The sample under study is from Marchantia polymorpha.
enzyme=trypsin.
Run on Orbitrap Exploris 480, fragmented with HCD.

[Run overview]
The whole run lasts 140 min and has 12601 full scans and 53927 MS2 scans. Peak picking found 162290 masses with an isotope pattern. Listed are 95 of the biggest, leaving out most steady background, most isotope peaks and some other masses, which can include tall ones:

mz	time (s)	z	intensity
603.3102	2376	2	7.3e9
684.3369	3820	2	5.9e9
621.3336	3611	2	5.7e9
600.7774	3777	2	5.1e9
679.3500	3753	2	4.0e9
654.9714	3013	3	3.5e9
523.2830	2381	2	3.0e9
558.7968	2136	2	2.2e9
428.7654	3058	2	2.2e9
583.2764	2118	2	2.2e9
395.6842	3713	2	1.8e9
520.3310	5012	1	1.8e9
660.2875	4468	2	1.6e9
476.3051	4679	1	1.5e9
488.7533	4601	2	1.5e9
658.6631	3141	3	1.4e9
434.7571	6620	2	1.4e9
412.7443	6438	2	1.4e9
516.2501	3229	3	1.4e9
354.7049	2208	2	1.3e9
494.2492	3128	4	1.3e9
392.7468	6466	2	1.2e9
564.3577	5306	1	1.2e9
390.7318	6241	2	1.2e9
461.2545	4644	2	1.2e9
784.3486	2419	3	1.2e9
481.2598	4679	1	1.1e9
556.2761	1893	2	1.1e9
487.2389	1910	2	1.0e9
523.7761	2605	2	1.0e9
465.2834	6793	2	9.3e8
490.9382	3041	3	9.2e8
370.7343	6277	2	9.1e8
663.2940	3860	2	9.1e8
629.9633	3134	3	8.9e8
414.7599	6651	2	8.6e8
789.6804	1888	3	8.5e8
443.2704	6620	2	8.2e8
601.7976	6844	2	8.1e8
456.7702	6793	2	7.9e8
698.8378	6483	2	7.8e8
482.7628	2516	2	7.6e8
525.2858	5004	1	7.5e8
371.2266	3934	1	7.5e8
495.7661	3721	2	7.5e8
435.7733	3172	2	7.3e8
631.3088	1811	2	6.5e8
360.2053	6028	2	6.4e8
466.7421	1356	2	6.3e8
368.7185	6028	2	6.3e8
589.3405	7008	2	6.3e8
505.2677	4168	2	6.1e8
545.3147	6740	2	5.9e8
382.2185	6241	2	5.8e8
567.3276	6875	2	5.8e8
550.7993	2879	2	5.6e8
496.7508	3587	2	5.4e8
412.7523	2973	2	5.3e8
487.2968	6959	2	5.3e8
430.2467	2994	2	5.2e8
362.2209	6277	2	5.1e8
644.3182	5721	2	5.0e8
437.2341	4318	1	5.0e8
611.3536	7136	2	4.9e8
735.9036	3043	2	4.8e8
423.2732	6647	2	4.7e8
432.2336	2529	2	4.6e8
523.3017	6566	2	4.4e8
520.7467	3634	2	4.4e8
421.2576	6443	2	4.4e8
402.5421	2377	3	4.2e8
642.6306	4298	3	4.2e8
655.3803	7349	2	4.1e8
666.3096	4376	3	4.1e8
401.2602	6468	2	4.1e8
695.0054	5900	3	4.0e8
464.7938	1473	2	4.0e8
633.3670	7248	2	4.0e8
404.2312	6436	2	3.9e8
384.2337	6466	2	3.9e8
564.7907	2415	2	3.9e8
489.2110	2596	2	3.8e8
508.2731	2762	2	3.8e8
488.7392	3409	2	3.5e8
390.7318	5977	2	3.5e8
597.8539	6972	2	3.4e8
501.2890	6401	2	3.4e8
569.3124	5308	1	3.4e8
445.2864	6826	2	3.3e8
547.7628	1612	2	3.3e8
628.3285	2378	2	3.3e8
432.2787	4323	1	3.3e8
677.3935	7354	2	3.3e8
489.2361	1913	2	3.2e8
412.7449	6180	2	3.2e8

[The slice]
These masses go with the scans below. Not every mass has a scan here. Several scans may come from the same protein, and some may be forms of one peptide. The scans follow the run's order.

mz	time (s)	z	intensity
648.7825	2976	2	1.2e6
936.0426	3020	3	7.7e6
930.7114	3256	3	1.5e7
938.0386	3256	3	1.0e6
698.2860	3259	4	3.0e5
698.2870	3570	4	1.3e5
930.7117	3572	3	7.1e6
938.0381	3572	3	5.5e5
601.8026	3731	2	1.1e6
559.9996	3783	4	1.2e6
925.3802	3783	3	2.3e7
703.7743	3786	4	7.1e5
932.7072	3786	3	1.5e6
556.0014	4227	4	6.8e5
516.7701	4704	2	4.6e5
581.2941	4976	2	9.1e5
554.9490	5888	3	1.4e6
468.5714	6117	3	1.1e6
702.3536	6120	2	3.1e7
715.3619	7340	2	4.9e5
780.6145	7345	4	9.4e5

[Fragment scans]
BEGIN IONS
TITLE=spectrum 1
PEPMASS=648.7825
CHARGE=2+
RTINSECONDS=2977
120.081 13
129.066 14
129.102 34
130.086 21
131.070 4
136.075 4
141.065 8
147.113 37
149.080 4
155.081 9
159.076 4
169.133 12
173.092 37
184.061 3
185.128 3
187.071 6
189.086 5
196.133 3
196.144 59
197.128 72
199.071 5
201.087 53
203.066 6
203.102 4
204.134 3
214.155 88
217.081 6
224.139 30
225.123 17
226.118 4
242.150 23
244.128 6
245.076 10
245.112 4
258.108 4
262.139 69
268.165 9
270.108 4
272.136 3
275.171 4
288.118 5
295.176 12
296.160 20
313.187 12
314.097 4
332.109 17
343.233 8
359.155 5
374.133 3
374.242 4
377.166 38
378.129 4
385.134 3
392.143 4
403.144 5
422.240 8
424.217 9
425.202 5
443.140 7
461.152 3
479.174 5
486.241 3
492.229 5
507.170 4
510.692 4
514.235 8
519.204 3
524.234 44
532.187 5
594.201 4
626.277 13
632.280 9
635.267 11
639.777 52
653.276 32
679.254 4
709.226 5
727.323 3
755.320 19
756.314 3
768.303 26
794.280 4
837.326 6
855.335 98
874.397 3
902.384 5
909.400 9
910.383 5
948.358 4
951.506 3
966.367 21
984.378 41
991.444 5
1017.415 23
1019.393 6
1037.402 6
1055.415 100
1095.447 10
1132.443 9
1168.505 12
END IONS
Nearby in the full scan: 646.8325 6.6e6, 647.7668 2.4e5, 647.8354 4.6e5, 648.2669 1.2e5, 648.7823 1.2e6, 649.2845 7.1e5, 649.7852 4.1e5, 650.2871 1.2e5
Explained peaks: 1055.415 [y9], 855.335 [y7], 214.155 [a2], 262.139 [y2], 201.087 [AE internal], 639.777 [precursor-H2O++], 524.234 [y4], 984.378 [y8], 377.166 [y3], 147.113 [y1], 173.092 [AE-CO internal], 129.102 [y1-H2O], 653.276 [y5], 224.139 [b2-H2O], 768.303 [y6], 242.150 [b2], 1017.415 [b9-H2O], 130.086 [y1-NH3], 966.367 [y8-H2O], 296.160 [b3-NH3], 755.320 [b7-H2O], 225.123 [b2-NH3], 332.109 [ESD internal], 626.277 [b6-H2O], 120.081 [imm(F)], 313.187 [b3], 1168.505 [y10], 295.176 [b3-H2O], 635.267 [y5-H2O], 245.076 [DE internal], 424.217 [b4-H2O], 1132.443 [b10-H2O], 837.326 [y7-H2O], 217.081 [ES internal], 1037.402 [y9-H2O], 203.066 [SD internal], 244.128 [y2-H2O], 479.174 [SDEF internal], 425.202 [b4-NH3], 199.071 [ES-H2O internal], 902.384 [b8-H2O], 189.086 [ES-CO internal], 359.155 [y3-H2O], 403.144 [AESD internal], 288.118 [AES internal], 507.170 [DEFD internal], 270.108 [AES-H2O internal], 314.097 [ESD-H2O internal], 392.143 [DEF internal], 378.129 [FDD internal], 245.112 [y2-NH3], 461.152 [ESDE internal], 185.128 [LA internal], 519.204 [y9-H2O++], 374.133 [DEF-H2O internal]
Call: QLAESDEFDDK
Confidence: very strong

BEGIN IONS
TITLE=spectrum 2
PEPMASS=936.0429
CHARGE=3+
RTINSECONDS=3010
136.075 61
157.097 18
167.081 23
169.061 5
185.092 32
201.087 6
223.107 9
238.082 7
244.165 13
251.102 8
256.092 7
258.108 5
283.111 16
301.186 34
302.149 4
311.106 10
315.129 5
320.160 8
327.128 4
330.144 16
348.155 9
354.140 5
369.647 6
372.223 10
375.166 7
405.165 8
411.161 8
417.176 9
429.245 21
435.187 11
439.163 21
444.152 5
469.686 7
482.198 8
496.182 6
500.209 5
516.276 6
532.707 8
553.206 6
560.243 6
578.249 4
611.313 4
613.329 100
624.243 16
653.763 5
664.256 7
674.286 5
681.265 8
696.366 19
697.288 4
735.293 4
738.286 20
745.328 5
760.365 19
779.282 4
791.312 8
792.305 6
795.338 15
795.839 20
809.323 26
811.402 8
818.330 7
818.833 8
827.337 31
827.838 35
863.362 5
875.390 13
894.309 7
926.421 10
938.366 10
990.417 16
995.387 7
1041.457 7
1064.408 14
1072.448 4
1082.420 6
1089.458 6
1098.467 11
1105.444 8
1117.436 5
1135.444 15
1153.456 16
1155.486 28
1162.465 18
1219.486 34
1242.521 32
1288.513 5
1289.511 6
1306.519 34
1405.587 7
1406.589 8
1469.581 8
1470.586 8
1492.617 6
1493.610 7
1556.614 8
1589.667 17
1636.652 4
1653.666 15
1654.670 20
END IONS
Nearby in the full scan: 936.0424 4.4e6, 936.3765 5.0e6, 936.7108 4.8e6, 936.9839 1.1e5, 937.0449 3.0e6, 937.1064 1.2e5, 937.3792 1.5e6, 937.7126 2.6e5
Explained peaks: 613.329 [y7], 136.075 [imm(Y)], 827.838 [y17++ iso1], 1219.486 [y13], 1306.519 [y14], 301.186 [y3], 185.092 [PS internal], 1242.521 [y14-CH4SO], 827.337 [y17++], 1155.486 [y13-CH4SO], 809.323 [b9], 167.081 [PS-H2O internal], 439.163 [b3], 429.245 [y5], 738.286 [b8], 1654.670 [y17 iso1], 795.839 [y17-CH4SO++ iso1], 696.366 [y8-CH4SO], 760.365 [y8], 157.097 [PS-CO internal], 1162.465 [y12], 1589.667 [y17-CH4SO], 330.144 [PSY-H2O internal], 283.111 [a2], 990.417 [y10], 1153.456 [b13], 624.243 [b6], 795.338 [y17-CH4SO++], 1653.666 [y17], 1135.444 [b13-H2O], 1064.408 [b12-H2O], 875.390 [y9], 244.165 [y2], 1098.467 [y12-CH4SO], 435.187 [PSYS internal], 938.366 [b10], 311.106 [b2], 372.223 [y4], 926.421 [y10-CH4SO], 348.155 [PSY internal], 223.107 [SY-CO internal], 1470.586 [y15 iso1], 1469.581 [y15], 681.265 [b7], 791.312 [b9-H2O], 1105.444 [y11], 1556.614 [y16], 251.102 [SY internal], 818.833 [y17-H2O++ iso1], 1406.589 [y15-CH4SO iso1], 1405.587 [y15-CH4SO], 995.387 [b11], 375.166 [b3-CH4SO], 818.330 [y17-H2O++], 1493.610 [y16-CH4SO iso1], 560.243 [b6-CH4SO], 1492.617 [y16-CH4SO], 1082.420 [b12], 201.087 [AE internal], 553.206 [b5], 496.182 [b4], 516.276 [y6], 1089.458 [b13-CH4SO], 1289.511 [y14-H2O iso1], 258.108 [GAE internal], 653.763 [y14++], 315.129 [GGAE internal], 745.328 [b9-CH4SO], 674.286 [b8-CH4SO], 1288.513 [y14-H2O], 1636.652 [y17-NH3], 735.293 [y15++]
Call: M(ox)YQGGAGGAEGSAPSYSGGDDDM(ox)PSGAGPK
Confidence: very strong

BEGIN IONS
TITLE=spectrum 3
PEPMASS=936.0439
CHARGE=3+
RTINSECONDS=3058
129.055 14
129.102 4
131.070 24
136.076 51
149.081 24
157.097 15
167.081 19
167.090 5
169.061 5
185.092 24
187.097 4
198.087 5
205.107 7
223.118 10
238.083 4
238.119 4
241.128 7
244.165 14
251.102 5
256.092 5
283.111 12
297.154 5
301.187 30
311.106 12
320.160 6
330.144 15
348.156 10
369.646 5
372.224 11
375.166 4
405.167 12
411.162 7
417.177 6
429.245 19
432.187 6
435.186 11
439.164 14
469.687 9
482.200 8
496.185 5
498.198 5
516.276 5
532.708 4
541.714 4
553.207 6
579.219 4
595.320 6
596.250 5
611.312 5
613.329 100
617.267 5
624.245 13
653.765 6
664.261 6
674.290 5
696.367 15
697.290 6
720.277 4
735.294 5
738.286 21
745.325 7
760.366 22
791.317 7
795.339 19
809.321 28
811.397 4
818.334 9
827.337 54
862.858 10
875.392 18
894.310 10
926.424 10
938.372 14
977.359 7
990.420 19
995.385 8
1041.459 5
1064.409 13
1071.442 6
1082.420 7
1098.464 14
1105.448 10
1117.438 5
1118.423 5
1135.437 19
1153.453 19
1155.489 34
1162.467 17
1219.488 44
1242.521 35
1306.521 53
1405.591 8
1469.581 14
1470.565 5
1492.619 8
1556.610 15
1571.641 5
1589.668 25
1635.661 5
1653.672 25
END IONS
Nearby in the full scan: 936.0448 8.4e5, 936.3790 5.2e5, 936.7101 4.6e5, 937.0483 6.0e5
The same precursor as scan 2. Shared peaks include scan 2's y13, y14, y14++, y15, y15++, y16, y17 and y17++.
Explained peaks: 613.329 [y7], 827.337 [y17++], 1306.521 [y14], 136.076 [imm(Y)], 1219.488 [y13], 1242.521 [y14-CH4SO], 1155.489 [y13-CH4SO], 301.187 [y3], 809.321 [b9], 1589.668 [y17-CH4SO], 1653.672 [y17], 185.092 [PS internal], 760.366 [y8], 738.286 [b8], 795.339 [y17-CH4SO++], 1135.437 [b13-H2O], 990.420 [y10], 429.245 [y5], 1153.453 [b13], 167.081 [PS-H2O internal], 875.392 [y9], 1162.467 [y12], 330.144 [PSY-H2O internal], 157.097 [PS-CO internal], 696.367 [y8-CH4SO], 1556.610 [y16], 439.164 [b3], 1098.464 [y12-CH4SO], 1469.581 [y15], 244.165 [y2], 938.372 [b10], 624.245 [b6], 1064.409 [b12-H2O], 311.106 [b2], 283.111 [a2], 372.224 [y4], 435.186 [PSYS internal], 1105.448 [y11], 926.424 [y10-CH4SO], 348.156 [PSY internal], 862.858 [y18++], 818.334 [y17-H2O++], 995.385 [b11], 1405.591 [y15-CH4SO], 1492.619 [y16-CH4SO], 791.317 [b9-H2O], 1082.420 [b12], 745.325 [b9-CH4SO], 653.765 [y14++], 432.187 [b4-CH4SO], 595.320 [y7-H2O], 553.207 [b5], 1635.661 [y17-H2O], 496.185 [b4], 251.102 [SY internal], 735.294 [y15++], 516.276 [y6], 617.267 [b7-CH4SO], 596.250 [a6], 674.290 [b8-CH4SO], 720.277 [b8-H2O], 811.397 [y9-CH4SO], 129.102 [y1-H2O], 375.166 [b3-CH4SO]
Call: M(ox)YQGGAGGAEGSAPSYSGGDDDM(ox)PSGAGPK
Confidence: very strong

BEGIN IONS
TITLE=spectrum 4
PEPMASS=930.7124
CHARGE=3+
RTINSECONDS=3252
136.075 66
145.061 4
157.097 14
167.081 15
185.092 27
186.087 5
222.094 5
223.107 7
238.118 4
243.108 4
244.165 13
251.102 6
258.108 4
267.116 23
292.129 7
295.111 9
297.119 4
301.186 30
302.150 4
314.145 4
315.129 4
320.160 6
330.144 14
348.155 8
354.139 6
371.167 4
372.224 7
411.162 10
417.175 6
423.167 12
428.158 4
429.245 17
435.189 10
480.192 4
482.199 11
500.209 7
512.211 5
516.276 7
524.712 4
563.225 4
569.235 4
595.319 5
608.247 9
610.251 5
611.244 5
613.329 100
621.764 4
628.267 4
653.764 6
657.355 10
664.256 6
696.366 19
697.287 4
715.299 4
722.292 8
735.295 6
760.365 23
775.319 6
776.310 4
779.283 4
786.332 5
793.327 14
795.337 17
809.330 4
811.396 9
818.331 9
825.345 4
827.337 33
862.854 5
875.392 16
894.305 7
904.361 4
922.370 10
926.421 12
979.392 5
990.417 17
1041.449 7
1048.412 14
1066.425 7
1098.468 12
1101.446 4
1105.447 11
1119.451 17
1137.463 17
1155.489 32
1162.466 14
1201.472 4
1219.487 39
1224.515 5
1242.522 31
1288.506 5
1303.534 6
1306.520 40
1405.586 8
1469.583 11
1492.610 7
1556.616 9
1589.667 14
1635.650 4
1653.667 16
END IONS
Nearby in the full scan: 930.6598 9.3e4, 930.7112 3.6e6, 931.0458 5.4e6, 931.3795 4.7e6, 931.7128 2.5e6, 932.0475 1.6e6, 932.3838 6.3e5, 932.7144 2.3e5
Against scan 2, the neutral mass is about 15.99 Da lighter. Shared peaks include scan 2's y13, y14, y14++, y15, y15++, y16, y17 and y17++. Shifted by that mass: that scan's b2 to 295.111, b3 to 423.167, b4 to 480.192, b6 to 608.247, b8 to 722.292.
Explained peaks: 613.329 [y7], 136.075 [imm(Y)], 1306.520 [y14], 1219.487 [y13], 827.337 [y17++], 1155.489 [y13-CH4SO], 1242.522 [y14-CH4SO], 301.186 [y3], 185.092 [PS internal], 760.365 [y8], 267.116 [a2], 696.366 [y8-CH4SO], 795.337 [y17-CH4SO++], 1137.463 [b13], 1119.451 [b13-H2O], 429.245 [y5], 990.417 [y10], 1653.667 [y17], 875.392 [y9], 167.081 [PS-H2O internal], 157.097 [PS-CO internal], 793.327 [b9], 1589.667 [y17-CH4SO], 1162.466 [y12], 1048.412 [b12-H2O], 330.144 [PSY-H2O internal], 244.165 [y2], 1098.468 [y12-CH4SO], 926.421 [y10-CH4SO], 423.167 [b3], 1105.447 [y11], 1469.583 [y15], 435.189 [PSYS internal], 922.370 [b10], 811.396 [y9-CH4SO], 608.247 [b6], 295.111 [b2], 1556.616 [y16], 818.331 [y17-H2O++], 348.155 [PSY internal], 722.292 [b8], 1405.586 [y15-CH4SO], 516.276 [y6], 1066.425 [b12], 372.224 [y4], 1492.610 [y16-CH4SO], 223.107 [SY-CO internal], 1041.449 [y11-CH4SO], 292.129 [YQ internal], 653.764 [y14++], 251.102 [SY internal], 775.319 [b9-H2O], 735.295 [y15++], 1303.534 [b15-H2O], 1288.506 [y14-H2O], 186.087 [QG internal], 979.392 [b11], 610.251 [y13++], 862.854 [y18++], 595.319 [y7-H2O], 480.192 [b4], 1635.650 [y17-H2O], 621.764 [y14-CH4SO++], 258.108 [GAE internal], 243.108 [QGG internal], 904.361 [b10-H2O], 145.061 [GS internal], 1201.472 [y13-H2O], 314.145 [QGGA internal], 315.129 [GGAE internal]
Call: MYQGGAGGAEGSAPSYSGGDDDM(ox)PSGAGPK
Confidence: very strong

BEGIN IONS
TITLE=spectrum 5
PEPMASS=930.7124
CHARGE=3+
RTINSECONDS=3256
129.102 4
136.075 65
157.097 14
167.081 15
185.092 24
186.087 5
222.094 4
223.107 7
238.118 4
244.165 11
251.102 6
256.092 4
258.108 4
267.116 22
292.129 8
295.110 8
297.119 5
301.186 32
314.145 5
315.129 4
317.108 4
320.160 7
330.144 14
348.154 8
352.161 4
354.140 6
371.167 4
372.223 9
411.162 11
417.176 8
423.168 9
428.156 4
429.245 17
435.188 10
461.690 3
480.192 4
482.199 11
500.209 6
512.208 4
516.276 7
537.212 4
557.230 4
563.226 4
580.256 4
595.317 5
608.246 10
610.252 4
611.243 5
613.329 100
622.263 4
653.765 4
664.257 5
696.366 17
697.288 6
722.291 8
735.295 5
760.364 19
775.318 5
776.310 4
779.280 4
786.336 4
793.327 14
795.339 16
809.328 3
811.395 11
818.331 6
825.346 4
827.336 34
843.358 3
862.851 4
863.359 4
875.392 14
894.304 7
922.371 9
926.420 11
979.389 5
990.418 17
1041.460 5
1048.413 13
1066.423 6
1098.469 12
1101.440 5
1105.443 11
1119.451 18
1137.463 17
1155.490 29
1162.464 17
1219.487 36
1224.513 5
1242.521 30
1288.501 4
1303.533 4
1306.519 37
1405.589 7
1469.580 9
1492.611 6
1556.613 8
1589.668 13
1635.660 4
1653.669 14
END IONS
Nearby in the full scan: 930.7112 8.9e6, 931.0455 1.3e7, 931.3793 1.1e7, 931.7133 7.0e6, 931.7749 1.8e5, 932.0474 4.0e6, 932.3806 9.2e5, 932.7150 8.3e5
The same precursor as scan 4 and at about the same time. Recurring here: that scan's y14, y14++, y15, y15++, y16, y17, y17++ and y18++.
Explained peaks: 613.329 [y7], 136.075 [imm(Y)], 1306.519 [y14], 1219.487 [y13], 827.336 [y17++], 301.186 [y3], 1242.521 [y14-CH4SO], 1155.490 [y13-CH4SO], 185.092 [PS internal], 267.116 [a2], 760.364 [y8], 1119.451 [b13-H2O], 1162.464 [y12], 429.245 [y5], 696.366 [y8-CH4SO], 990.418 [y10], 1137.463 [b13], 795.339 [y17-CH4SO++], 167.081 [PS-H2O internal], 157.097 [PS-CO internal], 1653.669 [y17], 793.327 [b9], 875.392 [y9], 330.144 [PSY-H2O internal], 1048.413 [b12-H2O], 1589.668 [y17-CH4SO], 1098.469 [y12-CH4SO], 811.395 [y9-CH4SO], 244.165 [y2], 1105.443 [y11], 926.420 [y10-CH4SO], 435.188 [PSYS internal], 608.246 [b6], 423.168 [b3], 922.371 [b10], 372.223 [y4], 1469.580 [y15], 295.110 [b2], 1556.613 [y16], 348.154 [PSY internal], 292.129 [YQ internal], 722.291 [b8], 516.276 [y6], 1405.589 [y15-CH4SO], 223.107 [SY-CO internal], 818.331 [y17-H2O++], 1066.423 [b12], 251.102 [SY internal], 1492.611 [y16-CH4SO], 775.318 [b9-H2O], 186.087 [QG internal], 979.389 [b11], 735.295 [y15++], 314.145 [QGGA internal], 595.317 [y7-H2O], 653.765 [y14++], 610.252 [y13++], 863.359 [y18++ iso1], 129.102 [y1-H2O], 1303.533 [b15-H2O], 1288.501 [y14-H2O], 258.108 [GAE internal], 317.108 [SGGD internal], 537.212 [b5], 480.192 [b4], 580.256 [a6], 1635.660 [y17-H2O], 862.851 [y18++], 315.129 [GGAE internal]
Call: MYQGGAGGAEGSAPSYSGGDDDM(ox)PSGAGPK
Confidence: very strong

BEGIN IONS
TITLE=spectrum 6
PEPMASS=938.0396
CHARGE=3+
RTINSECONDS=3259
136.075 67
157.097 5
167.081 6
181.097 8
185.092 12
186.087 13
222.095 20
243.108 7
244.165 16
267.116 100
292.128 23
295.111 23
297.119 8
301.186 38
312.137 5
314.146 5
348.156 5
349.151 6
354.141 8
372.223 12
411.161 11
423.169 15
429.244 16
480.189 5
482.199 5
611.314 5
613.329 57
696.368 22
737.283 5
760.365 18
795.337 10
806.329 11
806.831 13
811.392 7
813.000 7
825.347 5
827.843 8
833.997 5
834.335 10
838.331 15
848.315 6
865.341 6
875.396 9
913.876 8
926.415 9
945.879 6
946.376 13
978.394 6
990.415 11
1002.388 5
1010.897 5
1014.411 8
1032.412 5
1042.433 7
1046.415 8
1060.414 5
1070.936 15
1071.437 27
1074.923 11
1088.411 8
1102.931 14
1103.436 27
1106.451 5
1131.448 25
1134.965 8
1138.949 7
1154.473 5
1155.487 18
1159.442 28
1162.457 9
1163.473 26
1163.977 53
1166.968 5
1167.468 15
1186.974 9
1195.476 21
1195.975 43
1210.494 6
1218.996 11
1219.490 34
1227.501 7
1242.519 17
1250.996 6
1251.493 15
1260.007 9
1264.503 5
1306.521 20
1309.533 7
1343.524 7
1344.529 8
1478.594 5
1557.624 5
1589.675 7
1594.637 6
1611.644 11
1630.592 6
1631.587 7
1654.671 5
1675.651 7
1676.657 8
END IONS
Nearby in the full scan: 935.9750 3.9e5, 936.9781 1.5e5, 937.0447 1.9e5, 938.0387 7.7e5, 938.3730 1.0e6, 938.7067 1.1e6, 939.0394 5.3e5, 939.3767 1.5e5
Explained peaks: no ion series assigned
Call: unknown

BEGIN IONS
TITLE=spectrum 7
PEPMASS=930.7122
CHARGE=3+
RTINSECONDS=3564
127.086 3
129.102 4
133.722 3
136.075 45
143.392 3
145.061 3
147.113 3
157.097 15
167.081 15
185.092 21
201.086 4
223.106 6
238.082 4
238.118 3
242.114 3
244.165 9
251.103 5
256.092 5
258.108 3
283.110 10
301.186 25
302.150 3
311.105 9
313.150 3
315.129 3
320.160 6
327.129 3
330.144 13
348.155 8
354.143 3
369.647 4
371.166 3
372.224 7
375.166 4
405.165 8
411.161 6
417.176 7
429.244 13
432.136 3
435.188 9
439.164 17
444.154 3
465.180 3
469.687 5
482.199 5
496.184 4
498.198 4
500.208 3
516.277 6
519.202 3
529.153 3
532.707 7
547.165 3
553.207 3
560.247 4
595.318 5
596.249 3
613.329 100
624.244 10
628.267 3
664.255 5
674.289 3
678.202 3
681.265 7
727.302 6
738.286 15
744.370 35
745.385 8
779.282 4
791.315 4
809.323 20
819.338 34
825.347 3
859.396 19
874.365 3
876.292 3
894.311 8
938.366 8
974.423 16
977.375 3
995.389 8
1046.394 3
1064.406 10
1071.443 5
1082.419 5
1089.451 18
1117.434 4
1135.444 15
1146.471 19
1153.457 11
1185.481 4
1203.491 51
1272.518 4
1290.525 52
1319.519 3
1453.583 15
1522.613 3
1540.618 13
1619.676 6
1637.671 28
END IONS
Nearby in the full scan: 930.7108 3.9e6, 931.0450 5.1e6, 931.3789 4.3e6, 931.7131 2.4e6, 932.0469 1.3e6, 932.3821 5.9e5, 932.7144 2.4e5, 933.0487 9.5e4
Same precursor as scan 4, but 5 min later. A modification may sit on another residue here, which would move the fragments between the two sites. Recurring here: that scan's y2, y3, y4, y5, y6 and y7.
Explained peaks: 613.329 [y7], 1290.525 [y14], 1203.491 [y13], 136.075 [imm(Y)], 744.370 [y8], 819.338 [y17++], 1637.671 [y17], 301.186 [y3], 185.092 [PS internal], 809.323 [b9], 1146.471 [y12], 859.396 [y9], 1089.451 [y11], 439.164 [b3], 974.423 [y10], 1135.444 [b13-H2O], 167.081 [PS-H2O internal], 738.286 [b8], 157.097 [PS-CO internal], 1453.583 [y15], 1540.618 [y16], 330.144 [PSY-H2O internal], 429.244 [y5], 1153.457 [b13], 624.244 [b6], 1064.406 [b12-H2O], 283.110 [a2], 435.188 [PSYS internal], 311.105 [b2], 244.165 [y2], 348.155 [PSY internal], 995.389 [b11], 938.366 [b10], 681.265 [b7], 372.224 [y4], 516.277 [y6], 727.302 [y15++], 223.106 [SY-CO internal], 1071.443 [y11-H2O], 595.318 [y7-H2O], 251.103 [SY internal], 1082.419 [b12], 375.166 [b3-CH4SO], 1272.518 [y14-H2O], 201.086 [AE internal], 560.247 [b6-CH4SO], 496.184 [b4], 791.315 [b9-H2O], 1185.481 [y13-H2O], 129.102 [y1-H2O], 553.207 [b5], 315.129 [GGAE internal], 596.249 [a6], 1319.519 [b15-H2O], 977.375 [b11-H2O], 145.061 [GS internal], 1522.613 [y16-H2O], 313.150 [GSAP internal], 147.113 [y1], 258.108 [GAE internal], 874.365 [b10-CH4SO], 674.289 [b8-CH4SO], 242.114 [PSG internal]
Call: M(ox)YQGGAGGAEGSAPSYSGGDDDMPSGAGPK
Confidence: very strong

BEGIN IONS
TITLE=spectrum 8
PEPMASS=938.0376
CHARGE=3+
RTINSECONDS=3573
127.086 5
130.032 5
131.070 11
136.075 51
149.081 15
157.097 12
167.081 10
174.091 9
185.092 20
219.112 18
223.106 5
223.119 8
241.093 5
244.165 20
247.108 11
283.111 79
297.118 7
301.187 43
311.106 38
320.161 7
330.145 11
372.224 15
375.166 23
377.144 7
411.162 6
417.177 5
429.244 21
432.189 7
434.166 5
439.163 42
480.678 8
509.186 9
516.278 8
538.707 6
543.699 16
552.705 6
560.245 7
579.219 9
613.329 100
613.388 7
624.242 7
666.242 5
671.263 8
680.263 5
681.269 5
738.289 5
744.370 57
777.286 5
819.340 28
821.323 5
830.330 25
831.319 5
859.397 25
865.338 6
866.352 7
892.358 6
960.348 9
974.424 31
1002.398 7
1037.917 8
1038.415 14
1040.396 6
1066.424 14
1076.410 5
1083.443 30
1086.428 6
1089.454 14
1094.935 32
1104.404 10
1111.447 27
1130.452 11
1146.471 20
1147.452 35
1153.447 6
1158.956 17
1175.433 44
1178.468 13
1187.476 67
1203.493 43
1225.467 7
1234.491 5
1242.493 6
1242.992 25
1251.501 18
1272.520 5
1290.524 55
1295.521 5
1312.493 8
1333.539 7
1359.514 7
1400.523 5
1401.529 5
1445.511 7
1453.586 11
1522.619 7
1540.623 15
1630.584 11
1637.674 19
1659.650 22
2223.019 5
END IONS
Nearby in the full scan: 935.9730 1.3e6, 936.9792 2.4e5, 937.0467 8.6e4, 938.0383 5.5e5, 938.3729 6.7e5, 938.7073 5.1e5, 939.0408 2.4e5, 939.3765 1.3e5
Compared with scan 3, the neutral mass is about 5.98 Da heavier. Shared peaks include that scan's b6, b8, y2, y3, y4, y5, y6 and y7.
Explained peaks: 613.329 [y7], 283.111 [a2], 1187.476 [y27++], 744.370 [y8], 1290.524 [y14], 136.075 [imm(Y)], 1175.433 [b13], 1203.493 [y13], 301.187 [y3], 439.163 [b3], 311.106 [b2], 1094.935 [y24++], 974.424 [y10], 819.340 [y17++], 1111.447 [b13-CH4SO], 1242.992 [y28-NH3++], 859.397 [y9], 375.166 [b3-CH4SO], 429.244 [y5], 185.092 [PS internal], 1146.471 [y12], 244.165 [y2], 1637.674 [y17], 1251.501 [y28++], 1158.956 [y26++], 372.224 [y4], 1540.623 [y16], 1038.415 [y22++ iso1], 1066.424 [y23++], 1089.454 [y11], 1178.468 [y27-H2O++], 157.097 [PS-CO internal], 1130.452 [y25++], 1453.586 [y15], 247.108 [b2-CH4SO], 1104.404 [b12], 167.081 [PS-H2O internal], 960.348 [b10], 516.278 [y6], 1037.917 [y22++], 1522.619 [y16-H2O], 1002.398 [y21++], 624.242 [b6], 432.189 [b4-CH4SO], 560.245 [b6-CH4SO], 1359.514 [b15], 1040.396 [b12-CH4SO], 1086.428 [y24-NH3++], 1242.493 [y28-H2O++], 1272.520 [y14-H2O], 1295.521 [b15-CH4SO], 681.269 [b7], 738.289 [b8], 1076.410 [a12]
Call: M(ox)YQGGAGGAEGSAPSYSGGDDDMPSGAGPK + a sodium ion in place of a proton (+21.982 Da) (site open)
Confidence: strong

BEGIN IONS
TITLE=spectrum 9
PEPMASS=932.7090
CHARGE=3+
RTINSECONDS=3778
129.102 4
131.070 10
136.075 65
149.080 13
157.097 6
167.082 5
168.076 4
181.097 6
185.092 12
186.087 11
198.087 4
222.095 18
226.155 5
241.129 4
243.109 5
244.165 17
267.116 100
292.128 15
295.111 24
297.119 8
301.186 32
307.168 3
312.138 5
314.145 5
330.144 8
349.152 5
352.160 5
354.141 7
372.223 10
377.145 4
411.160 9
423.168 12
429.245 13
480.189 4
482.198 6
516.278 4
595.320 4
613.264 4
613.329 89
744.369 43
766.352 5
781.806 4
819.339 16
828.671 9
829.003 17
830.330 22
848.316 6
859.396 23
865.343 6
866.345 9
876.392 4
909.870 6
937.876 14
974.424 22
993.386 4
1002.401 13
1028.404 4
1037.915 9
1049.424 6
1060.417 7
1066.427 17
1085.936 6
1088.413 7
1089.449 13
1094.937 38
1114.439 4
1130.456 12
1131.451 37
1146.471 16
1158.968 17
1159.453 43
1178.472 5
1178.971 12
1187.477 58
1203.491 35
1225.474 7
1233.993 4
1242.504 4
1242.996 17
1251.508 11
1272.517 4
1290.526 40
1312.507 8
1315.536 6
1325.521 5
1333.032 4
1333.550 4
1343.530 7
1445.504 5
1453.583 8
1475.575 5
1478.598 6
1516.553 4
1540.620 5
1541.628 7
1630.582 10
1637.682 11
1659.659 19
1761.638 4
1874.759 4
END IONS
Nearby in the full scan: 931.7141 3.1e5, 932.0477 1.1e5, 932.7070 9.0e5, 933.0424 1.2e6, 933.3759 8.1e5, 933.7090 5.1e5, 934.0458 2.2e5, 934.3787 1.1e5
Explained peaks: no ion series assigned
Call: no reliable match

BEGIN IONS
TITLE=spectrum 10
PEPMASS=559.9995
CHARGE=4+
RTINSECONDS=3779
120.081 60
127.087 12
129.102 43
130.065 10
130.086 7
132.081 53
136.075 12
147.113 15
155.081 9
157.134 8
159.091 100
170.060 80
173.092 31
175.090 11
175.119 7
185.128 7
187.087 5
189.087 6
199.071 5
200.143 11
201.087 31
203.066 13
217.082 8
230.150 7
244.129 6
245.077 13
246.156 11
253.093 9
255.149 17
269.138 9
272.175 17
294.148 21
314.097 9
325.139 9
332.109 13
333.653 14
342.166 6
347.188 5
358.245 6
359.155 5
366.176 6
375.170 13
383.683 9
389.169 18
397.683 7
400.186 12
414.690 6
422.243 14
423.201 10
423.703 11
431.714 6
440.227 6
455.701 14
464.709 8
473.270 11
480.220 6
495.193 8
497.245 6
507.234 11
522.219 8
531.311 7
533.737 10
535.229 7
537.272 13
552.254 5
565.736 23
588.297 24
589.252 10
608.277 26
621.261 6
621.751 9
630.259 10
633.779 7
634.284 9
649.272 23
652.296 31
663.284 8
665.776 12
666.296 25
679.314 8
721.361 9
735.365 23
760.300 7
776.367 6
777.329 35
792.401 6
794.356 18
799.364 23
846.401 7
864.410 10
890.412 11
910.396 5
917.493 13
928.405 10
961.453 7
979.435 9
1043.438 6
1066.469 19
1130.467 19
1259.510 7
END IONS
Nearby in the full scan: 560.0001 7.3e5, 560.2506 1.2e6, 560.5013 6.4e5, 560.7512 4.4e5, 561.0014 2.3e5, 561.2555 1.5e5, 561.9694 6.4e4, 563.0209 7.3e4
Explained peaks: 159.091 [imm(W)], 120.081 [imm(F)], 129.102 [y1-H2O], 777.329 [b6-NH3], 173.092 [AE-CO internal], 652.296 [y5], 201.087 [AE internal], 666.296 [b5], 588.297 [y5-CH4SO], 565.736 [y9++], 649.272 [b5-NH3], 735.365 [y6-CH4SO], 799.364 [y6], 294.148 [y2], 1066.469 [y9-CH4SO], 1130.467 [y9], 794.356 [b6], 389.169 [b6-NH3++], 272.175 [a2], 147.113 [y1], 422.243 [y3], 455.701 [y7-H2O++], 333.653 [b5++], 203.066 [SD internal], 537.272 [y4], 332.109 [ESD internal], 245.077 [DE internal], 665.776 [y11++], 400.186 [y6++], 890.412 [b7-NH3], 473.270 [y4-CH4SO], 928.405 [y7], 630.259 [y10++], 864.410 [y7-CH4SO], 533.737 [y9-CH4SO++], 253.093 [DH internal], 979.435 [y8-CH4SO], 325.139 [b5-NH3++], 269.138 [y4++], 314.097 [ESD-H2O internal], 634.284 [y5-H2O], 495.193 [DHNQ internal], 157.134 [LA-CO internal], 522.219 [y8++], 464.709 [y7++], 217.082 [ES internal], 397.683 [b6++], 961.453 [b8-NH3], 130.086 [y1-NH3], 633.779 [y11-CH4SO++], 1259.510 [y10], 230.150 [y2-CH4SO], 185.128 [LA internal], 1043.438 [y8], 480.220 [LDHN internal], 189.087 [ES-CO internal], 366.176 [LDH internal], 358.245 [y3-CH4SO], 244.129 [DK internal], 910.396 [y7-H2O], 199.071 [ES-H2O internal], 359.155 [DDK internal], 552.254 [b4]
Call: WLDHNQLAESDEFDDKM(ox)K
Confidence: very strong

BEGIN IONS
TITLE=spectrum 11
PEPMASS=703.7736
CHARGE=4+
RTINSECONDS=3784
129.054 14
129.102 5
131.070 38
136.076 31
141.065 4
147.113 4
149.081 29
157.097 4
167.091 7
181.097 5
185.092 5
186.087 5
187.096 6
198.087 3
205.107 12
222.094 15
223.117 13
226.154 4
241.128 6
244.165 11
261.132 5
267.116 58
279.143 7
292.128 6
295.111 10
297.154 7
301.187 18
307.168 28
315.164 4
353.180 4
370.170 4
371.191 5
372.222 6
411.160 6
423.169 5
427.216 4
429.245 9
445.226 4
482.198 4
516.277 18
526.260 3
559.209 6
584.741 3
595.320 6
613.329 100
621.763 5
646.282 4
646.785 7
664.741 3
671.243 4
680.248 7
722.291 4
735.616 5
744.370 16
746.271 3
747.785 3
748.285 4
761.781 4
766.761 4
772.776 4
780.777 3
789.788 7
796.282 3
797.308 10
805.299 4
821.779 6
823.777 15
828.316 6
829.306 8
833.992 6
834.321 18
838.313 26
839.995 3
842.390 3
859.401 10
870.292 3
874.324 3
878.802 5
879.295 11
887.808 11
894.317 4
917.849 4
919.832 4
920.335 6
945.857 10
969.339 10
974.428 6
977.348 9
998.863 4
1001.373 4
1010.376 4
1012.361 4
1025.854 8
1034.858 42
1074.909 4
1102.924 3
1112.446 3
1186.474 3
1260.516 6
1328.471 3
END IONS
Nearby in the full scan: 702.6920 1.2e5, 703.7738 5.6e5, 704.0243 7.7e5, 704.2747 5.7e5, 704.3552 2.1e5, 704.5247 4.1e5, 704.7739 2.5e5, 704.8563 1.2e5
Relative to scan 3, this peptide measures about 5.96 Da heavier. Recurring here: that scan's y2, y3, y4, y5, y6 and y7.
Explained peaks: 613.329 [y7], 267.116 [a2], 136.076 [imm(Y)], 307.168 [y7++], 838.313 [y17++], 516.277 [y6], 301.187 [y3], 744.370 [y8], 244.165 [y2], 859.401 [y9], 945.857 [y20++], 295.111 [b2], 429.245 [y5], 829.306 [y17-H2O++], 789.788 [y16++], 595.320 [y7-H2O], 974.428 [y10], 292.128 [YQ internal], 372.222 [y4], 186.087 [QG internal], 129.102 [y1-H2O], 185.092 [PS internal], 423.169 [b3], 147.113 [y1], 1010.376 [y21++], 722.291 [b8], 1001.373 [y21-H2O++], 157.097 [PS-CO internal], 370.170 [PSGAG internal], 226.154 [y2-H2O], 746.271 [y15++], 1102.924 [y24++], 780.777 [y16-H2O++], 664.741 [y14++], 1328.471 [y14]
Call: MYQGGAGGAEGSAPSYSGGDDDMPSGAGPK + a calcium ion in place of two protons (+37.947 Da) (site open)
Confidence: strong

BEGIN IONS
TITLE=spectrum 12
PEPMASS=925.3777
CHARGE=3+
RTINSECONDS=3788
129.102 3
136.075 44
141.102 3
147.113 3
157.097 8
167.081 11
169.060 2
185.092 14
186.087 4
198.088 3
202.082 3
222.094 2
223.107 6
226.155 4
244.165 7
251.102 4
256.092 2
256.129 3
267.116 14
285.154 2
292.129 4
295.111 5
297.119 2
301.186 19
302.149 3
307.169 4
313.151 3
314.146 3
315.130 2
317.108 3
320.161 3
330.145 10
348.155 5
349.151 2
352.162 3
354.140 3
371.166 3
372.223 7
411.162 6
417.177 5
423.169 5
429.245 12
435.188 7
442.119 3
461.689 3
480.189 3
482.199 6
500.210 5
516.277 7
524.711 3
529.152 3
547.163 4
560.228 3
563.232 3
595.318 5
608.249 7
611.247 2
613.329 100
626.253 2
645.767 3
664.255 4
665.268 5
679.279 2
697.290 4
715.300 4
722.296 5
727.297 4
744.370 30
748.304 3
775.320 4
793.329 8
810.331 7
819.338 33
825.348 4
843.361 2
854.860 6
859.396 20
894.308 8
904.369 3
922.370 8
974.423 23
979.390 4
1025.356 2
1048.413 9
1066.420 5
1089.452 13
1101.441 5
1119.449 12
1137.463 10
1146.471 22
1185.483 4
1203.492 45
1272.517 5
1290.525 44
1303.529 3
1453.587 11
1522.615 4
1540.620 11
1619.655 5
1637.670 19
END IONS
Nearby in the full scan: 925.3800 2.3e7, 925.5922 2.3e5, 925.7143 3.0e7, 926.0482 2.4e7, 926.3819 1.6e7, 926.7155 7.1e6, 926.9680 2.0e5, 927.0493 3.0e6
Compared with scan 7, this peptide measures about 16.00 Da lighter. Shared peaks include scan 7's y12, y13, y14, y15, y15++, y16, y17 and y17++. Shifted by that mass: that scan's b3 to 423.169, b4 to 480.189, b6 to 608.249, b7 to 665.268, b8 to 722.296.
Explained peaks: 613.329 [y7], 1203.492 [y13], 136.075 [imm(Y)], 1290.525 [y14], 819.338 [y17++], 744.370 [y8], 974.423 [y10], 1146.471 [y12], 859.396 [y9], 301.186 [y3], 1637.670 [y17], 267.116 [a2], 185.092 [PS internal], 1089.452 [y11], 429.245 [y5], 1540.620 [y16], 1453.587 [y15], 167.081 [PS-H2O internal], 1137.463 [b13], 330.145 [PSY-H2O internal], 1048.413 [b12-H2O], 793.329 [b9], 157.097 [PS-CO internal], 922.370 [b10], 244.165 [y2], 608.249 [b6], 435.188 [PSYS internal], 810.331 [y17-H2O++], 516.277 [y6], 372.223 [y4], 223.107 [SY-CO internal], 854.860 [y18++], 722.296 [b8], 595.318 [y7-H2O], 295.111 [b2], 423.169 [b3], 1272.517 [y14-H2O], 665.268 [b7], 1066.420 [b12], 1619.655 [y17-H2O], 348.155 [PSY internal], 1185.483 [y13-H2O], 307.169 [y7++], 979.390 [b11], 1522.615 [y16-H2O], 186.087 [QG internal], 292.129 [YQ internal], 727.297 [y15++], 775.320 [b9-H2O], 251.102 [SY internal], 226.155 [y2-H2O], 1303.529 [b15-H2O], 313.151 [GSAP internal], 256.129 [SAP internal], 645.767 [y14++], 480.189 [b4], 129.102 [y1-H2O], 317.108 [SGGD internal], 314.146 [QGGA internal], 147.113 [y1], 202.082 [SGG internal], 349.151 [YQG internal], 315.130 [GGAE internal]
Call: MYQGGAGGAEGSAPSYSGGDDDMPSGAGPK
Confidence: very strong

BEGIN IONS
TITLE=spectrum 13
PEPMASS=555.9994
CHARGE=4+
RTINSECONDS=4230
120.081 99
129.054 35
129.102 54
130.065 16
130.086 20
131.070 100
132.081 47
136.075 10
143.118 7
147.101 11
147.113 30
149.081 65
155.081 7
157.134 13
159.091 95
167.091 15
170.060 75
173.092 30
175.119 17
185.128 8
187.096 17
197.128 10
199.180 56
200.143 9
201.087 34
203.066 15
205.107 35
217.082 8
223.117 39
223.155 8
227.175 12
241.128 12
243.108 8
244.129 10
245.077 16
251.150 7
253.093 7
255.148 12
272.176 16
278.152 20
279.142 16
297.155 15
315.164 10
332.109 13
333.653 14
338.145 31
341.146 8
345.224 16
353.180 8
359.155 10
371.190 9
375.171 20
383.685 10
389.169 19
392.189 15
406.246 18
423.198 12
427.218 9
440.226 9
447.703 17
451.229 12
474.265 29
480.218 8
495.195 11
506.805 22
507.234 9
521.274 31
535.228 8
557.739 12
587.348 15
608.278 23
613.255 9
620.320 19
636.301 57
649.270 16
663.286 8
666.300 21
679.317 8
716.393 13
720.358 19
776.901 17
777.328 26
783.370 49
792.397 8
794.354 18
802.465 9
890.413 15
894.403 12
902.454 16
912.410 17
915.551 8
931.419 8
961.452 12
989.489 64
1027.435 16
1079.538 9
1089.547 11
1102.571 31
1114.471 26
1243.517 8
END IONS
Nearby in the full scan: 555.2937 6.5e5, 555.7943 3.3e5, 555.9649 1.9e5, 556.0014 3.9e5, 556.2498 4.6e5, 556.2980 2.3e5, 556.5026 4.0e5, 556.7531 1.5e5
Compared with scan 10, the neutral mass is about 16.00 Da lighter. Recurring here: that scan's b5, b5++, b6 and y1. Moved by the same mass: scan 10's y2 to 278.152, y3 to 406.246, y4 to 521.274, y5 to 636.301, y6 to 783.370.
Explained peaks: 120.081 [imm(F)], 159.091 [imm(W)], 636.301 [y5], 129.102 [y1-H2O], 783.370 [y6], 521.274 [y4], 147.113 [y1], 1114.471 [y9], 777.328 [b6-NH3], 666.300 [b5], 278.152 [y2], 130.086 [y1-NH3], 375.171 [DKM internal], 389.169 [b6-NH3++], 794.354 [b6], 406.246 [y3], 447.703 [y7-H2O++], 912.410 [y7], 1027.435 [y8], 649.270 [b5-NH3], 272.176 [a2], 392.189 [y6++], 890.413 [b7-NH3], 333.653 [b5++], 332.109 [ESD internal], 961.452 [b8-NH3], 894.403 [y7-H2O], 557.739 [y9++], 495.195 [DHNQ internal], 359.155 [DDK internal], 613.255 [y10-H2O++], 1243.517 [y10], 480.218 [LDHN internal]
Call: WLDHNQLAESDEFDDKMK
Confidence: very strong

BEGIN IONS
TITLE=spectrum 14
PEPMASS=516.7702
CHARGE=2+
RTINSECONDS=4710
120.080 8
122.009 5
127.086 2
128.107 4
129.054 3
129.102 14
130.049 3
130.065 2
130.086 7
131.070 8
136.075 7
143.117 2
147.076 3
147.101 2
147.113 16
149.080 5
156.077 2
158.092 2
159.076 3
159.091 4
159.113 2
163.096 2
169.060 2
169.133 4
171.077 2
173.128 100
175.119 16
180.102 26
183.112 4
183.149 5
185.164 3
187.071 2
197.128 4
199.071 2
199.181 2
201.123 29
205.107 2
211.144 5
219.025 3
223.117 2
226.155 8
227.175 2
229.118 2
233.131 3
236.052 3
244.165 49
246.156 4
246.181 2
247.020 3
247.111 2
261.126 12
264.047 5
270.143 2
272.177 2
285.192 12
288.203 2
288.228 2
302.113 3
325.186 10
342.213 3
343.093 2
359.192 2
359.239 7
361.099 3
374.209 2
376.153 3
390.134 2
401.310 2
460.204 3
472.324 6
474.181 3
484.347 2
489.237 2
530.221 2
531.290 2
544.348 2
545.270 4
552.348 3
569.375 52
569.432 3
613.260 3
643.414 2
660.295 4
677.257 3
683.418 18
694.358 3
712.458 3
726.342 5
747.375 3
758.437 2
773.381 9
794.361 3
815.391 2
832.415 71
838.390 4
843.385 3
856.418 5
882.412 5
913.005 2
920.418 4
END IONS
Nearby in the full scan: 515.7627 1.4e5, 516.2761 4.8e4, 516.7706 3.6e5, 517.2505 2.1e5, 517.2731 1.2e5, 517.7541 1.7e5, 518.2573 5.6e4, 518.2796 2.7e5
Explained peaks: 173.128 [a2], 832.415 [y7], 569.375 [y5], 201.123 [b2], 683.418 [y6], 175.119 [y1], 285.192 [y5++], 325.186 [NPI internal], 359.239 [y3], 472.324 [y4], 264.047 [C(mmts)N internal], 183.149 [PI-CO internal], 211.144 [PI internal], 246.156 [y2], 183.112 [b2-H2O], 361.099 [C(mmts)NP internal], 474.181 [IC(mmts)NP internal], 342.213 [y6++], 236.052 [C(mmts)N-CO internal], 552.348 [y5-NH3], 815.391 [y7-NH3], 158.092 [y1-NH3], 199.181 [II-CO internal], 227.175 [II internal]
Call: SIC(mmts)NPIIAR
Confidence: very strong

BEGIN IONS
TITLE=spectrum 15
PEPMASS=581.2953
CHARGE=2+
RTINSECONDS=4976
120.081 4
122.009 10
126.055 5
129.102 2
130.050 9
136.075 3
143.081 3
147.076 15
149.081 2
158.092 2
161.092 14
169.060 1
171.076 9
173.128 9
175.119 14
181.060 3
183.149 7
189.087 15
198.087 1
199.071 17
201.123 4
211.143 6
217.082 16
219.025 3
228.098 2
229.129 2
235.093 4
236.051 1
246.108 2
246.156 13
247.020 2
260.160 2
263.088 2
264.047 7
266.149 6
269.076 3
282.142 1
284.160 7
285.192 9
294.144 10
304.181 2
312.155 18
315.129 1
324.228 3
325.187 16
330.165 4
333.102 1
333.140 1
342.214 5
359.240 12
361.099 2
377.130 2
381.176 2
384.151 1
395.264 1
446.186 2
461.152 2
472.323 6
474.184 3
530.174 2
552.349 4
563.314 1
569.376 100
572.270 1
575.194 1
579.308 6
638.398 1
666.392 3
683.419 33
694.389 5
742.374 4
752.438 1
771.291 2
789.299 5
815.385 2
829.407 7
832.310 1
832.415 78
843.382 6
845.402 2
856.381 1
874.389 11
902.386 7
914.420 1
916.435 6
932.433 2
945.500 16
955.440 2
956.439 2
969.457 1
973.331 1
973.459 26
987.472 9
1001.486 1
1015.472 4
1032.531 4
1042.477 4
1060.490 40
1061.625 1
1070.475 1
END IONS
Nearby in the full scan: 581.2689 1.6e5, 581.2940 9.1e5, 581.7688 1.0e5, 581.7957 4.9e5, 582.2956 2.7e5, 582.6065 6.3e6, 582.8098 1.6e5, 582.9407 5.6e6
Compared with scan 14, the neutral mass is about 129.05 Da heavier. Shared peaks include scan 14's y2, y3, y4, y5, y5++, y6, y6++ and y7. Moved by the same mass: that scan's b2 to 330.165 (b3 here).
Explained peaks: 569.376 [y5], 832.415 [y7], 683.419 [y6], 312.155 [b3-H2O], 199.071 [b2-H2O], 325.187 [NPI internal], 217.082 [b2], 945.500 [y8], 189.087 [a2], 175.119 [y1], 246.156 [y2], 359.240 [y3], 285.192 [y5++], 173.128 [SI-CO internal], 264.047 [C(mmts)N internal], 183.149 [PI-CO internal], 211.143 [PI internal], 472.323 [y4], 342.214 [y6++], 201.123 [SI internal], 1032.531 [y9], 330.165 [b3], 235.093 [IC(mmts)-CO internal], 552.349 [y5-NH3], 474.184 [IC(mmts)NP internal], 666.392 [y6-NH3], 324.228 [PII internal], 263.088 [IC(mmts) internal], 158.092 [y1-NH3], 229.129 [y2-NH3], 361.099 [C(mmts)NP internal], 815.385 [y7-NH3], 461.152 [b4-H2O], 377.130 [IC(mmts)N internal], 969.457 [b9-H2O], 236.051 [C(mmts)N-CO internal], 575.194 [b5-H2O], 395.264 [PIIA internal]
Call: ESIC(mmts)NPIIAR
Confidence: strong

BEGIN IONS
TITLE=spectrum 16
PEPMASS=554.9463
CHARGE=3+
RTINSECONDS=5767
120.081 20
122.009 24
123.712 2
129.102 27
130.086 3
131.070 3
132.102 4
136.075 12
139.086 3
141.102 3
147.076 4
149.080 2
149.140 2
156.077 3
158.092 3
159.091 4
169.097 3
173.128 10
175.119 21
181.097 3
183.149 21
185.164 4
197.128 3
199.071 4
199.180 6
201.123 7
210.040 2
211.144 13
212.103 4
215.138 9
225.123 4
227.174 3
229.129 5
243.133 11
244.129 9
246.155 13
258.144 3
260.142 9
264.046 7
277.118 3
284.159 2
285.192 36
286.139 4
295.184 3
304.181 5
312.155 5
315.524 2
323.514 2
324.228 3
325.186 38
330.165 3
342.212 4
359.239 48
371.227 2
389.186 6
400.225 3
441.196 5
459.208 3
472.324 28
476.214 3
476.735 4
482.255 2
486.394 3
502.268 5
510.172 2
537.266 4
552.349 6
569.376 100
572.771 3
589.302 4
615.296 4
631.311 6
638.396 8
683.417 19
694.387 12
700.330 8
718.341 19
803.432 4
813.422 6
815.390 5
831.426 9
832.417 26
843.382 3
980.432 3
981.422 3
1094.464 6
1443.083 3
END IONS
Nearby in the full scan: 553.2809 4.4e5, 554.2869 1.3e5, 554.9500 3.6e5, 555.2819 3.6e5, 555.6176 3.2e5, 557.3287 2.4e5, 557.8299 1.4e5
Relative to scan 15, this peptide measures about 501.24 Da heavier. The peaks in common include that scan's y2, y3, y4, y5, y5++, y6, y6++ and y7.
Explained peaks: 569.376 [y5], 359.239 [y3], 325.186 [NPI internal], 285.192 [y5++], 472.324 [y4], 832.417 [y7], 175.119 [y1], 183.149 [PI-CO internal], 683.417 [y6], 718.341 [b6], 246.155 [y2], 211.144 [PI internal], 243.133 [EL internal], 173.128 [SI-CO internal], 215.138 [EL-CO internal], 260.142 [b2], 831.426 [b7], 700.330 [b6-H2O], 201.123 [SI internal], 264.046 [C(mmts)N internal], 552.349 [y5-NH3], 631.311 [b5], 1094.464 [b9], 813.422 [b7-H2O], 199.180 [II-CO internal], 389.186 [b3], 229.129 [y2-NH3], 312.155 [LES-H2O internal], 815.390 [y7-NH3], 502.268 [b4], 342.212 [y6++], 225.123 [EL-H2O internal], 803.432 [a7], 212.103 [NP internal], 572.771 [y10-NH3++], 330.165 [LES internal], 158.092 [y1-NH3], 324.228 [PII internal], 459.208 [ELES internal], 258.144 [KE internal], 227.174 [II internal], 371.227 [KEL internal]
Call: MKELESIC(mmts)NPIIAR
Confidence: strong

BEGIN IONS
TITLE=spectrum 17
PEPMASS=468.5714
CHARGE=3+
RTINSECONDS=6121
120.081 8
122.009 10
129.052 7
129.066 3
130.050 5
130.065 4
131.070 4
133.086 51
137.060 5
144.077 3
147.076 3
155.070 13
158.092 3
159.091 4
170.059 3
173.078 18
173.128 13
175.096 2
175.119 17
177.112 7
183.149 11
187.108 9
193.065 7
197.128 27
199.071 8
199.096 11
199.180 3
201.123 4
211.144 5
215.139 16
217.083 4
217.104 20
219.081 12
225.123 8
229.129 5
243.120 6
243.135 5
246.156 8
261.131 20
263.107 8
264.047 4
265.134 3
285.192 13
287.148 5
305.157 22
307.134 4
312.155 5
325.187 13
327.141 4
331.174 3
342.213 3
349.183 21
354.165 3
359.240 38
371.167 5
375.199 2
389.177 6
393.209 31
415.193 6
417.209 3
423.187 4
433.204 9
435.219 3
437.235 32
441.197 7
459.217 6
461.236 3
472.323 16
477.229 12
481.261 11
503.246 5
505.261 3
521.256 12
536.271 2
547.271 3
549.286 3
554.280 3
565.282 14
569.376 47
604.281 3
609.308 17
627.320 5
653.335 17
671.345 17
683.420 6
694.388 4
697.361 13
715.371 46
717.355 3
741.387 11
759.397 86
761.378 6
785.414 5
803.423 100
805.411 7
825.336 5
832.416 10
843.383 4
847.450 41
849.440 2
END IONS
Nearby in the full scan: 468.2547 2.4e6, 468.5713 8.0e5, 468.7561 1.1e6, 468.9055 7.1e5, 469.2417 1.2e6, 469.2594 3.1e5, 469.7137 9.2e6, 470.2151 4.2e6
Against scan 15, the neutral mass is about 242.12 Da heavier. The peaks in common include that scan's y2, y3, y4, y5, y5++, y6, y6++ and y7.
Explained peaks: 569.376 [y5], 359.240 [y3], 175.119 [y1], 215.139 [a2], 472.323 [y4], 285.192 [y5++], 832.416 [y7], 246.156 [y2], 225.123 [b2-H2O], 441.197 [b4-H2O], 683.420 [y6], 243.135 [b2], 229.129 [y2-NH3], 354.165 [b3-H2O], 342.213 [y6++], 554.280 [b5-H2O], 158.092 [y1-NH3]
Call: ELESIC(mmts)NPIIAR
Confidence: very strong

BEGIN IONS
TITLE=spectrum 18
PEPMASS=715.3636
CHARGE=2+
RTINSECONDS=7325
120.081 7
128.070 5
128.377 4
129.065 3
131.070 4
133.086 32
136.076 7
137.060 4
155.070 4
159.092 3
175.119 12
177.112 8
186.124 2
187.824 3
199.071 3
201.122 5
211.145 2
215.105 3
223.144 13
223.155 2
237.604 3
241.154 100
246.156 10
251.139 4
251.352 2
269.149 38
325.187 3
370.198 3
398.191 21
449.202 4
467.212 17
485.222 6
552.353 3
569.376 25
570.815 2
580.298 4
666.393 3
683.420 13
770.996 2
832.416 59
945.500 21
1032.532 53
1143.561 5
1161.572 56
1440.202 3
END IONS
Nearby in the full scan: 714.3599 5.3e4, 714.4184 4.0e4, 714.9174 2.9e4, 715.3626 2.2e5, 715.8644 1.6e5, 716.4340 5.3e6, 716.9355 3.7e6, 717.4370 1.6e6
Against scan 17, this peptide measures about 26.02 Da heavier. Shared peaks include that scan's y1, y2, y5, y6 and y7. Moved by the same mass: scan 17's b2 to 269.149.
Explained peaks: 241.154 [a2], 832.416 [y7], 1161.572 [y10], 1032.532 [y9], 269.149 [b2], 569.376 [y5], 945.500 [y8], 398.191 [b3], 467.212 [b4-H2O], 683.420 [y6], 175.119 [y1], 246.156 [y2], 485.222 [b4], 201.122 [SI internal], 128.070 [a1], 1143.561 [y10-H2O], 251.139 [b2-H2O], 580.298 [b5-H2O], 666.393 [y6-NH3], 325.187 [NPI internal], 552.353 [y5-NH3], 370.198 [a3], 211.145 [PI internal]
Call: (+26)-ELESIC(mmts)NPIIAR
Confidence: strong

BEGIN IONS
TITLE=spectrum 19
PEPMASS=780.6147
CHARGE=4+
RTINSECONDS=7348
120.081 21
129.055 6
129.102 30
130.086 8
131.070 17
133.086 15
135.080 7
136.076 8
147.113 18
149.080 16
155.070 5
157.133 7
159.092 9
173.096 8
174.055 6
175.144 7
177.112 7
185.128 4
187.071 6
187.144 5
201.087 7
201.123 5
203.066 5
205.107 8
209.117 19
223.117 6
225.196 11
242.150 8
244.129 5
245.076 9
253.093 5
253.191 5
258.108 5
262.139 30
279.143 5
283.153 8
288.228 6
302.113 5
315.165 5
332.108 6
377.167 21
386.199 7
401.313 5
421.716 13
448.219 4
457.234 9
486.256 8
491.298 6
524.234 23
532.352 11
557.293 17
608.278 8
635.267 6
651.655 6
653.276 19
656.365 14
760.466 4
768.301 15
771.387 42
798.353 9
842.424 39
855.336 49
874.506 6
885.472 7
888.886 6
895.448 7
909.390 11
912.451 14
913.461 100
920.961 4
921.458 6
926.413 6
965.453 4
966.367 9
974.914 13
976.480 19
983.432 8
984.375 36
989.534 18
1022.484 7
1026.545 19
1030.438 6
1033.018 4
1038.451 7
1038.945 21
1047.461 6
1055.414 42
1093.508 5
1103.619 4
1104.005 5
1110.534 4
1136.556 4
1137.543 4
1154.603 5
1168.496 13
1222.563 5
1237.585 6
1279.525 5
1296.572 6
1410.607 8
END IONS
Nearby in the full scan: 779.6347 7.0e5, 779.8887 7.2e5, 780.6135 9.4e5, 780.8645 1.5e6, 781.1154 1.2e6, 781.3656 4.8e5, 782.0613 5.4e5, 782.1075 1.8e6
Compared with scan 1, this peptide measures about 1822.88 Da heavier. Shared peaks include that scan's y3, y4, y5, y6, y7, y8, y9 and y10.
Explained peaks: 913.461 [b9], 855.336 [y7], 771.387 [b7], 1055.414 [y9], 842.424 [b8], 984.375 [y8], 129.102 [y1-H2O], 262.139 [y2], 524.234 [y4], 377.167 [y3], 1038.945 [y17-NH3++], 120.081 [imm(F)], 653.276 [y5], 976.480 [b17++], 1026.545 [b10], 147.113 [y1], 557.293 [b5], 768.301 [y6], 656.365 [b6], 912.451 [b16++], 974.914 [y16-NH3++], 421.716 [b8++], 1168.496 [y10], 159.092 [imm(W)], 457.234 [b9++], 966.367 [y8-H2O], 245.076 [ED internal], 130.086 [y1-NH3], 242.150 [IQ internal], 983.432 [y16++], 486.256 [b4], 1410.607 [y12], 895.448 [b9-H2O], 201.087 [AE internal], 1038.451 [y17-H2O++], 177.112 [b3-H2O++], 885.472 [a9], 386.199 [b7++], 157.133 [AI-CO internal], 332.108 [ESD internal], 1047.461 [y17++], 635.267 [y5-H2O], 187.071 [DA internal], 258.108 [DAA internal], 1104.005 [y18++], 1154.603 [b11], 244.129 [y2-H2O], 203.066 [SD internal], 253.093 [DH internal], 1279.525 [y11-NH3], 1033.018 [b18++], 185.128 [AI internal]
Call: KIEDAVDAAIQW(kyn)LDHNQLAESDEFDDK
Confidence: strong

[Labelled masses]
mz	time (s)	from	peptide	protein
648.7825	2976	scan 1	QLAESDEFDDK	Uncharacterized protein (A0A176VKF2)
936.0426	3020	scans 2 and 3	M(ox)YQGGAGGAEGSAPSYSGGDDDM(ox)PSGAGPK	Uncharacterized protein (A0A176VKF2)
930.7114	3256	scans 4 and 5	MYQGGAGGAEGSAPSYSGGDDDM(ox)PSGAGPK	Uncharacterized protein (A0A176VKF2)
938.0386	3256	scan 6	unknown	-
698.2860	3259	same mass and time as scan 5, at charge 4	MYQGGAGGAEGSAPSYSGGDDDM(ox)PSGAGPK	Uncharacterized protein (A0A176VKF2)
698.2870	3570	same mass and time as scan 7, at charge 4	M(ox)YQGGAGGAEGSAPSYSGGDDDMPSGAGPK	Uncharacterized protein (A0A176VKF2)
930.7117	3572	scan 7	M(ox)YQGGAGGAEGSAPSYSGGDDDMPSGAGPK	Uncharacterized protein (A0A176VKF2)
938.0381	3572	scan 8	M(ox)YQGGAGGAEGSAPSYSGGDDDMPSGAGPK with a sodium ion in place of a proton (+21.982 Da) (unlocalised)	Uncharacterized protein (A0A176VKF2)
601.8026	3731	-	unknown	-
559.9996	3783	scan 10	WLDHNQLAESDEFDDKM(ox)K	Uncharacterized protein (A0A176VKF2)
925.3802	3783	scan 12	MYQGGAGGAEGSAPSYSGGDDDMPSGAGPK	Uncharacterized protein (A0A176VKF2)
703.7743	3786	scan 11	MYQGGAGGAEGSAPSYSGGDDDMPSGAGPK with a calcium ion in place of two protons (+37.947 Da); the site is not settled	Uncharacterized protein (A0A176VKF2)
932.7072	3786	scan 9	unknown	-
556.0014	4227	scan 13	WLDHNQLAESDEFDDKMK	Uncharacterized protein (A0A176VKF2)
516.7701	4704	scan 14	SIC(mmts)NPIIAR	Uncharacterized protein (A0A176VKF2)
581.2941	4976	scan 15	ESIC(mmts)NPIIAR	Uncharacterized protein (A0A176VKF2)
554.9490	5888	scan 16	MKELESIC(mmts)NPIIAR	Uncharacterized protein (A0A176VKF2)
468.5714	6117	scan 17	ELESIC(mmts)NPIIAR	Uncharacterized protein (A0A176VKF2)
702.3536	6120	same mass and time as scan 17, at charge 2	ELESIC(mmts)NPIIAR	Uncharacterized protein (A0A176VKF2)
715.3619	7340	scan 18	(+26)-ELESIC(mmts)NPIIAR	Uncharacterized protein (A0A176VKF2)
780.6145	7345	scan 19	KIEDAVDAAIQW(kyn)LDHNQLAESDEFDDK	Uncharacterized protein (A0A176VKF2)

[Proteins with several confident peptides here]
- Scans 1, 2, 3, 4, 5, 7, 8, 10, 11, 12, 13, 14, 15, 16, 17, 18 and 19: 8 peptides of Uncharacterized protein (AXG93_3506s1130, A0A176VKF2). These scans cover residues 575-645 of its 650 residues.